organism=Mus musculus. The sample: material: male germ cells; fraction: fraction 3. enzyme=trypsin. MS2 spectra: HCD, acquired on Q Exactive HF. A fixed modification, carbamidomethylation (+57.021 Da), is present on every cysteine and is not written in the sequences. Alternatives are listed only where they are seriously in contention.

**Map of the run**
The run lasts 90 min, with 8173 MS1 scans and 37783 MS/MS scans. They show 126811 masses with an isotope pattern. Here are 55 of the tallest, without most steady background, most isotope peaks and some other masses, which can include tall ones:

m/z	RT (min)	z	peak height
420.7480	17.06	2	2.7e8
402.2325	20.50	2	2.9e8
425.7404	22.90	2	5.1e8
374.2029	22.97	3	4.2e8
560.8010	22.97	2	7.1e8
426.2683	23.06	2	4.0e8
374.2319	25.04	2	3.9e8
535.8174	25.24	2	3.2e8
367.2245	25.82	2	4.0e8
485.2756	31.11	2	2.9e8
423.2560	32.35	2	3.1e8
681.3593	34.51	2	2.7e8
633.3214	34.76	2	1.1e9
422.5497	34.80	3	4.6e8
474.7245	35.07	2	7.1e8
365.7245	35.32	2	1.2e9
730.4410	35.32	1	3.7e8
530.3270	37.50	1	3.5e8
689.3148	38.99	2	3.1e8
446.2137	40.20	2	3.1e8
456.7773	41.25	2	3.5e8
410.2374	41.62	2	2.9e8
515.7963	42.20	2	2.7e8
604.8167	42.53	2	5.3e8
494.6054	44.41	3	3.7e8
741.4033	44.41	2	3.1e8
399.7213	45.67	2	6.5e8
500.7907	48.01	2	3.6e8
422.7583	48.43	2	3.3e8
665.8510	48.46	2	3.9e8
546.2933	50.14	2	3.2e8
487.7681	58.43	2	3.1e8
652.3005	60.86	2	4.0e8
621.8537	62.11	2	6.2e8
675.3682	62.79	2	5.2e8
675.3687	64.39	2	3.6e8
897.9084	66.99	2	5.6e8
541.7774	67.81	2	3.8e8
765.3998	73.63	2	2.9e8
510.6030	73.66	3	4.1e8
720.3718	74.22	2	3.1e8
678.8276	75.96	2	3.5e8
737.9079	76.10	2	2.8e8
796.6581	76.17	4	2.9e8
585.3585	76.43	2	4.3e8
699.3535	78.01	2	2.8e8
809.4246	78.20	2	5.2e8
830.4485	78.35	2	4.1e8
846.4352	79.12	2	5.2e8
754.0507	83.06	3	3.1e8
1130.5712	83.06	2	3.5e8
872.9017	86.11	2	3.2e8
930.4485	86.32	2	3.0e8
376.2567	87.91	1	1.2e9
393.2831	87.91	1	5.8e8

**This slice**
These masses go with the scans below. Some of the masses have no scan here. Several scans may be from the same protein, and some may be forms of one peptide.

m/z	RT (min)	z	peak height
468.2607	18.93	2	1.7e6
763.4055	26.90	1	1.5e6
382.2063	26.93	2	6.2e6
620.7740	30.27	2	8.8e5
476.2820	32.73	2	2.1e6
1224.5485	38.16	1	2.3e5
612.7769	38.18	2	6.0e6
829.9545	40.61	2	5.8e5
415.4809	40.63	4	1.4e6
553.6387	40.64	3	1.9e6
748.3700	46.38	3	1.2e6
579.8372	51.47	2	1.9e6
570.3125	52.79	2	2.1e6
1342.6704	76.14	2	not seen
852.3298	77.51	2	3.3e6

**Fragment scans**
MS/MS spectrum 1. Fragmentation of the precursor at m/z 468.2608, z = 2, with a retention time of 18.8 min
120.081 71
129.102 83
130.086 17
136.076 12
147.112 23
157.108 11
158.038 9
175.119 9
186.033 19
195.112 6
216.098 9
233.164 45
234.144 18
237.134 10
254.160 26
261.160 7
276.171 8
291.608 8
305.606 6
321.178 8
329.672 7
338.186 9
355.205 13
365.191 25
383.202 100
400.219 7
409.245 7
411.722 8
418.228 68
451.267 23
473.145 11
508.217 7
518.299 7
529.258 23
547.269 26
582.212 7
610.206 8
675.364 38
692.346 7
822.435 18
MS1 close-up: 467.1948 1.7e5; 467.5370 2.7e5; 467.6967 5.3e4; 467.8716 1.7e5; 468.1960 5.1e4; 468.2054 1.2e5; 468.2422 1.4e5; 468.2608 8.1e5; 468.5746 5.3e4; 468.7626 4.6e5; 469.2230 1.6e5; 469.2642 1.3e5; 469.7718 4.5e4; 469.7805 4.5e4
Peptide call: LFKEPSSK
Conf.: confident
Not ruled out: none found
Annotation:
  147.112 y1
  234.144 y2
  321.178 y3
  418.228 y4
  547.269 y5
  675.364 y6
  338.186 y6++
  822.435 y7
  411.722 y7++
  261.160 b2
  518.299 b4
  129.102 y1-H2O
  130.086 y1-NH3
  400.219 y4-H2O
  529.258 y5-H2O
  329.672 y6-NH3++
  233.164 a2
  276.171 FK internal
  120.081 F immonium

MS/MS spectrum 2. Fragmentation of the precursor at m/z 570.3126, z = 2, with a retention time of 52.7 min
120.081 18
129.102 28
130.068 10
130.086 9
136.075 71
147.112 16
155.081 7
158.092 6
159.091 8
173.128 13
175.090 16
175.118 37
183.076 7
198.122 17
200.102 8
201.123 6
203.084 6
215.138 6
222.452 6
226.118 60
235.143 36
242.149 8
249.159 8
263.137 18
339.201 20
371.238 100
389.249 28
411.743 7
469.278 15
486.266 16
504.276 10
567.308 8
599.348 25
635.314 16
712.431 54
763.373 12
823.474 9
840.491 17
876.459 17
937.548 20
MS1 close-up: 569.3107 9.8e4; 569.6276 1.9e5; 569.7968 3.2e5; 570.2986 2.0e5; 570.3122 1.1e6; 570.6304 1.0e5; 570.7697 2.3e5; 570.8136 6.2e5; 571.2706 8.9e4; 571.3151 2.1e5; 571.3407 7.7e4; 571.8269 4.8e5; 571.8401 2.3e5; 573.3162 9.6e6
Peptide call: MAPQLIDPVR
Conf.: confident
Not ruled out: none found
Annotation:
  175.118 y1
  371.238 y3
  486.266 y4
  599.348 y5
  712.431 y6
  840.491 y7
  937.548 y8
  469.278 y8++
  203.084 b2
  158.092 y1-NH3
  411.743 y7-H2O++
  175.090 a2
  198.122 PQ-CO internal
  226.118 PQ internal
  242.149 QL internal
  339.201 PQL internal
  567.308 PQLID internal

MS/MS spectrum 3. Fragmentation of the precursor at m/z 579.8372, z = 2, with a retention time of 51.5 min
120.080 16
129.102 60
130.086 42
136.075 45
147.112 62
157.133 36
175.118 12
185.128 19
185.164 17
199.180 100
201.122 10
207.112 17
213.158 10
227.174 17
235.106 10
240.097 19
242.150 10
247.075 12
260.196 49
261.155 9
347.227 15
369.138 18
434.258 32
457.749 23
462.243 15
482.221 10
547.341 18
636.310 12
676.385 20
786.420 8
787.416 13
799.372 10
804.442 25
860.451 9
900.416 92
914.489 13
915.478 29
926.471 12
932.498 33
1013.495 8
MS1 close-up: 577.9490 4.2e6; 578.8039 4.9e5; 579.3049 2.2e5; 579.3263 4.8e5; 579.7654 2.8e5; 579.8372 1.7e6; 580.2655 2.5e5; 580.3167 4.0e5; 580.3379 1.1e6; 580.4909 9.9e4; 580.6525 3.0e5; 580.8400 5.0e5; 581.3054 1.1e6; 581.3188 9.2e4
Peptide call: LIQQELSSLK
Conf.: confident
Not ruled out: none found
Annotation:
  147.112 y1
  260.196 y2
  347.227 y3
  434.258 y4
  547.341 y5
  676.385 y6
  804.442 y7
  932.498 y8
  227.174 b2
  129.102 y1-H2O
  130.086 y1-NH3
  787.416 y7-NH3
  914.489 y8-H2O
  915.478 y8-NH3
  457.749 y8-H2O++
  199.180 a2
  201.122 LS internal
  242.150 IQ internal

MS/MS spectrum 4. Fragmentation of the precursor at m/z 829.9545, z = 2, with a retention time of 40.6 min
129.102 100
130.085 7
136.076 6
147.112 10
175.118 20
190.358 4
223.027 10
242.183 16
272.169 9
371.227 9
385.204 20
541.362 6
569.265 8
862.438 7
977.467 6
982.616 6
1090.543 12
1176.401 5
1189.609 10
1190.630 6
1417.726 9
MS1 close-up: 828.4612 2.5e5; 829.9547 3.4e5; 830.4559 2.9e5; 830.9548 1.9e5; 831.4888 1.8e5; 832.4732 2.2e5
Peptide call: LKEVVLDTHTTQFK
Conf.: confident
Not ruled out: none found
Annotation:
  147.112 y1
  862.438 y7
  977.467 y8
  1090.543 y9
  1189.609 y10
  1417.726 y12
  242.183 b2
  371.227 b3
  129.102 y1-H2O
  130.085 y1-NH3

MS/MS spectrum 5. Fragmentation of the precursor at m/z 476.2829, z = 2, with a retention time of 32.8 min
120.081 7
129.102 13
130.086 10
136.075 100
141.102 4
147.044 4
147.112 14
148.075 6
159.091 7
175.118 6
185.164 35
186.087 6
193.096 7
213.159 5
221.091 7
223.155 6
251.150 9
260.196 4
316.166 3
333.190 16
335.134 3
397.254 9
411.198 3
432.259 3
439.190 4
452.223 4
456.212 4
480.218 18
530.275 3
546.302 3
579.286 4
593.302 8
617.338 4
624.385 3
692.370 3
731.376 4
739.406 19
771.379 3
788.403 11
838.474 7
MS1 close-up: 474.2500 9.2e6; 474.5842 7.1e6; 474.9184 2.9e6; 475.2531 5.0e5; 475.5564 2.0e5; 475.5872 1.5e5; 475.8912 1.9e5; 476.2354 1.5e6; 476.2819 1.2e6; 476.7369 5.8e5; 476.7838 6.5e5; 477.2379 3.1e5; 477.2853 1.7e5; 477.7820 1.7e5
Peptide call: LVDNIHIK
Conf.: confident
Not ruled out: none found
Annotation:
  147.112 y1
  260.196 y2
  397.254 y3
  624.385 y5
  739.406 y6
  838.474 y7
  213.159 b2
  692.370 b6
  129.102 y1-H2O
  130.086 y1-NH3
  185.164 a2
  480.218 DNIH internal
Further peaks fit a co-eluting peptide: YGNANVWK (2+), giving b2 221.091, y2 333.190, b3 335.134, y3 432.259, y4 546.302, y5 617.338, y6 731.376, y7 788.403

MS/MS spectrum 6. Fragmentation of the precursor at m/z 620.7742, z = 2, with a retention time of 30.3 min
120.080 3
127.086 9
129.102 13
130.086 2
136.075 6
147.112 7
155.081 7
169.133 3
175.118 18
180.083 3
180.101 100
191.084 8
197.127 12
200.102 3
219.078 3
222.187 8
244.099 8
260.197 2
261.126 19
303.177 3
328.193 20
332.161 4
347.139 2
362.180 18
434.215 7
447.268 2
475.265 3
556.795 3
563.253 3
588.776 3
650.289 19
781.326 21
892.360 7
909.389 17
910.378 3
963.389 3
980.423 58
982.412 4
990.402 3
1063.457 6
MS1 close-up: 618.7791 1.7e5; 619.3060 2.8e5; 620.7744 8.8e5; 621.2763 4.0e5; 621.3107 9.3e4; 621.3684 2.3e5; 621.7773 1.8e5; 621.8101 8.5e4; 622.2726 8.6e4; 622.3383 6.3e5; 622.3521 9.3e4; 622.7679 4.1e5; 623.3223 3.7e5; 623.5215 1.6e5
Peptide call: IM[Oxidation]AQMSEMQR
Conf.: confident
Not ruled out: none found
Annotation:
  175.118 y1
  303.177 y2
  434.215 y3
  563.253 y4
  650.289 y5
  781.326 y6
  909.389 y7
  980.423 y8
  261.126 b2
  332.161 b3
  892.360 y7-NH3
  963.389 y8-NH3
  1063.457 y9-CH4SO
  197.127 b2-CH4SO
  588.776 precursor-CH4SO++
  191.084 M[Oxidation]A-CO internal
  200.102 AQ internal
  219.078 M[Oxidation]A internal
  347.139 M[Oxidation]AQ internal

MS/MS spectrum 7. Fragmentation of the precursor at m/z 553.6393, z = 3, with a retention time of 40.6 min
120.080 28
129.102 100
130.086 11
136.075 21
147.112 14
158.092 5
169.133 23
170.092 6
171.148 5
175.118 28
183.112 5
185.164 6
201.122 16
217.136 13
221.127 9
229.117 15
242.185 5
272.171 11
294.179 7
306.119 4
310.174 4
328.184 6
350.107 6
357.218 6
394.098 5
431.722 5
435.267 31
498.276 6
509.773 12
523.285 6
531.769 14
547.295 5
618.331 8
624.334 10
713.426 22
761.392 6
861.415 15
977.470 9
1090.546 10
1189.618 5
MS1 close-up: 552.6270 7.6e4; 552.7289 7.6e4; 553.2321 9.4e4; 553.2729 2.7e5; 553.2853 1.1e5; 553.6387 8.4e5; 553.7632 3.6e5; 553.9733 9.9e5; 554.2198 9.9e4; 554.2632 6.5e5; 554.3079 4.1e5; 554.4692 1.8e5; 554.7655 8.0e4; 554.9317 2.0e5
The same neutral mass as scan 4, in a different charge state and at about the same time. Recurring here: scan 4's b2, y1, y8, y9 and y10.
Peptide call: LKEVVLDTHTTQFK
Conf.: confident
Not ruled out: none found
Annotation:
  147.112 y1
  294.179 y2
  523.285 y4
  624.334 y5
  761.392 y6
  431.722 y7++
  977.470 y8
  1090.546 y9
  1189.618 y10
  242.185 b2
  129.102 y1-H2O
  130.086 y1-NH3
  509.773 b9-NH3++
  310.174 EVV-H2O internal
  328.184 EVV internal
  120.080 F immonium

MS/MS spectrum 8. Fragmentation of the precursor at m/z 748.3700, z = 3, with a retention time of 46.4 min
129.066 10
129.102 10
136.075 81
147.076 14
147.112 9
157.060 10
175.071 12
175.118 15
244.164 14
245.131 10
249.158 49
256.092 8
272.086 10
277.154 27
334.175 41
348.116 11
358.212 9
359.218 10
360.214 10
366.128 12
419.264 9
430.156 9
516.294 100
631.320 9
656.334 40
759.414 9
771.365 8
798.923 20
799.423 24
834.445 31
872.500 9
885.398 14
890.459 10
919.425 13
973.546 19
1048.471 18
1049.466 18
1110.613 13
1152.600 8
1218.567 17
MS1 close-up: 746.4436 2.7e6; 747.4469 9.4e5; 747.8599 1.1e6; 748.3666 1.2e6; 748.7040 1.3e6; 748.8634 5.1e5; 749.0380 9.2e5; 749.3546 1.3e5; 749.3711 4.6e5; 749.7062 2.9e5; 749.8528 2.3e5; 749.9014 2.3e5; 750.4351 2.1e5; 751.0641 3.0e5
Peptide call: SSDGTQAGTSIQHTLKDPIMR
Conf.: confident
Not ruled out: none found
Annotation:
  175.118 y1
  516.294 y4
  631.320 y5
  759.414 y6
  872.500 y7
  973.546 y8
  1110.613 y9
  798.923 y14++
  834.445 y15++
  175.071 b2
  157.060 b2-H2O
  272.086 b3-H2O
  430.156 b5-H2O
  147.076 a2
  799.423 y14++ M+1

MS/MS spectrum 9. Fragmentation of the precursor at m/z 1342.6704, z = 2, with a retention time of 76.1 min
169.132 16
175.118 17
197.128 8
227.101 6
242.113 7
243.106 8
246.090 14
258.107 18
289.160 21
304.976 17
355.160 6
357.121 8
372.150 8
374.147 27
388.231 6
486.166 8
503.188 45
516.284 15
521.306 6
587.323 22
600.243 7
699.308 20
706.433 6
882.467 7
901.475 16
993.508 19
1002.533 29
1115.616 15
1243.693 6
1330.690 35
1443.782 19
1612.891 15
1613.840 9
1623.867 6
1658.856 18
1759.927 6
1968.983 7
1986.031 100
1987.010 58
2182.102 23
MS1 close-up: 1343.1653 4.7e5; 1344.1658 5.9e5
Peptide call: MNQEPVPETSQLSQLTSNLAQVNR
Conf.: fairly confident
Not ruled out: none found
Annotation:
  175.118 y1
  289.160 y2
  388.231 y3
  516.284 y4
  587.323 y5
  901.475 y8
  1002.533 y9
  1115.616 y10
  1243.693 y11
  1330.690 y12
  1443.782 y13
  1658.856 y15
  1759.927 y16
  1986.031 y18
  993.508 y18++
  2182.102 y20
  246.090 b2
  374.147 b3
  503.188 b4
  600.243 b5
  699.308 b6
  1968.983 y18-NH3
  357.121 b3-NH3
  486.166 b4-NH3
  169.132 PV-CO internal
  197.128 PV internal
  227.101 EP internal
  243.106 NQ internal
  258.107 QE internal
  355.160 QEP internal
  372.150 NQE internal

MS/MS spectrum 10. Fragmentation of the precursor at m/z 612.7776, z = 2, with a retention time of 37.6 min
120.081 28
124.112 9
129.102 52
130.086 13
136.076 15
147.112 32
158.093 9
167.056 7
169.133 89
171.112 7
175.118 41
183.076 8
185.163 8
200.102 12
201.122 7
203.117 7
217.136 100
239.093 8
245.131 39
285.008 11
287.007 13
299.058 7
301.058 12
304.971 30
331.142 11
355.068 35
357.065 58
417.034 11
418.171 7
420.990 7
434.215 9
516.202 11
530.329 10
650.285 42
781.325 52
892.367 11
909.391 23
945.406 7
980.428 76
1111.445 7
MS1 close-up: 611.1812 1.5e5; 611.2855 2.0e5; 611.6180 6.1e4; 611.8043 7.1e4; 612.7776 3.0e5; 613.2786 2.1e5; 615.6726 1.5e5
Relative to scan 6, the neutral mass is about 15.99 Da lighter. Recurring here: that scan's y1, y3, y5, y6, y7 and y8. Moved by the same mass: scan 6's b2 to 245.131.
Peptide call: IMAQMSEMQR
Conf.: confident
Not ruled out: none found
Annotation:
  175.118 y1
  434.215 y3
  650.285 y5
  781.325 y6
  909.391 y7
  980.428 y8
  1111.445 y9
  245.131 b2
  158.093 y1-NH3
  892.367 y7-NH3
  217.136 a2
  200.102 AQ internal
  331.142 MAQ internal
  418.171 AQMS internal

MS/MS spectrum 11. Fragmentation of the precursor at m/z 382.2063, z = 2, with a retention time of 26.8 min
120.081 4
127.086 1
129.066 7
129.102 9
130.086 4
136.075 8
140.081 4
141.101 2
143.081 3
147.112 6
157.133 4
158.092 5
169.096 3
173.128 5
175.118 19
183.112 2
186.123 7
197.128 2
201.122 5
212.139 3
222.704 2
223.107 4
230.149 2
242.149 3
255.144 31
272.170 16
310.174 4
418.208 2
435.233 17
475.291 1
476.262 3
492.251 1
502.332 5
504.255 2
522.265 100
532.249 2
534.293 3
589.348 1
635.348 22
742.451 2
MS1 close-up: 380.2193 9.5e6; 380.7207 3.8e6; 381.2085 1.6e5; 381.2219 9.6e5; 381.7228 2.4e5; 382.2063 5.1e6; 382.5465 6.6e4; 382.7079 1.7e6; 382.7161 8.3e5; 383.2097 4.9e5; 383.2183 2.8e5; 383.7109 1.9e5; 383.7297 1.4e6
Peptide call: GAISYPR
Conf.: confident
Not ruled out: none found
Annotation:
  175.118 y1
  272.170 y2
  435.233 y3
  522.265 y4
  635.348 y5
  129.066 b2
  242.149 b3
  158.092 y1-NH3
  255.144 y2-NH3
  418.208 y3-NH3
  504.255 y4-H2O
  173.128 IS-CO internal
  183.112 IS-H2O internal
  201.122 IS internal
  136.075 Y immonium

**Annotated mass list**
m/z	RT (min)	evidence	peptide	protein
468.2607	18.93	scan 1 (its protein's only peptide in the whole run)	LFKEPSSK	Camsap1 (rests on one peptide)
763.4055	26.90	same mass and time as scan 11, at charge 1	GAISYPR	Ubr2
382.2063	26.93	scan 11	GAISYPR	Ubr2
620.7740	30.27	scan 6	IM[Oxidation]AQMSEMQR	Ubr2
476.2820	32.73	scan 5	LVDNIHIK	Usp34
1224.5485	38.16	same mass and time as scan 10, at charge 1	IMAQMSEMQR	Ubr2
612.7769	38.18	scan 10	IMAQMSEMQR	Ubr2
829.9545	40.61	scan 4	LKEVVLDTHTTQFK	Plcb3
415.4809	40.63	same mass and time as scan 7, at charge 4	LKEVVLDTHTTQFK	Plcb3
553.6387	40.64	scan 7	LKEVVLDTHTTQFK	Plcb3
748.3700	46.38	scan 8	SSDGTQAGTSIQHTLKDPIMR	Mageb1
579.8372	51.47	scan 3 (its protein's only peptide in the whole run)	LIQQELSSLK	Ap4e1 (rests on one peptide)
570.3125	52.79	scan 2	MAPQLIDPVR	Zbtb2
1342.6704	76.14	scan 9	MNQEPVPETSQLSQLTSNLAQVNR	Zbtb2
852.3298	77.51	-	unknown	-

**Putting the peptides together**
- Scans 2 and 9: 2 peptides of Zinc finger and BTB domain containing 2 (Zbtb2, Q3V3W4). These scans cover residues 85-94 and 166-189 of its 514 residues.
- Scans 6, 10 and 11: 2 peptides of E3 ubiquitin-protein ligase UBR2 (Ubr2, Q6WKZ8). These scans cover residues 1045-1054 and 1589-1595 of its 1755 residues.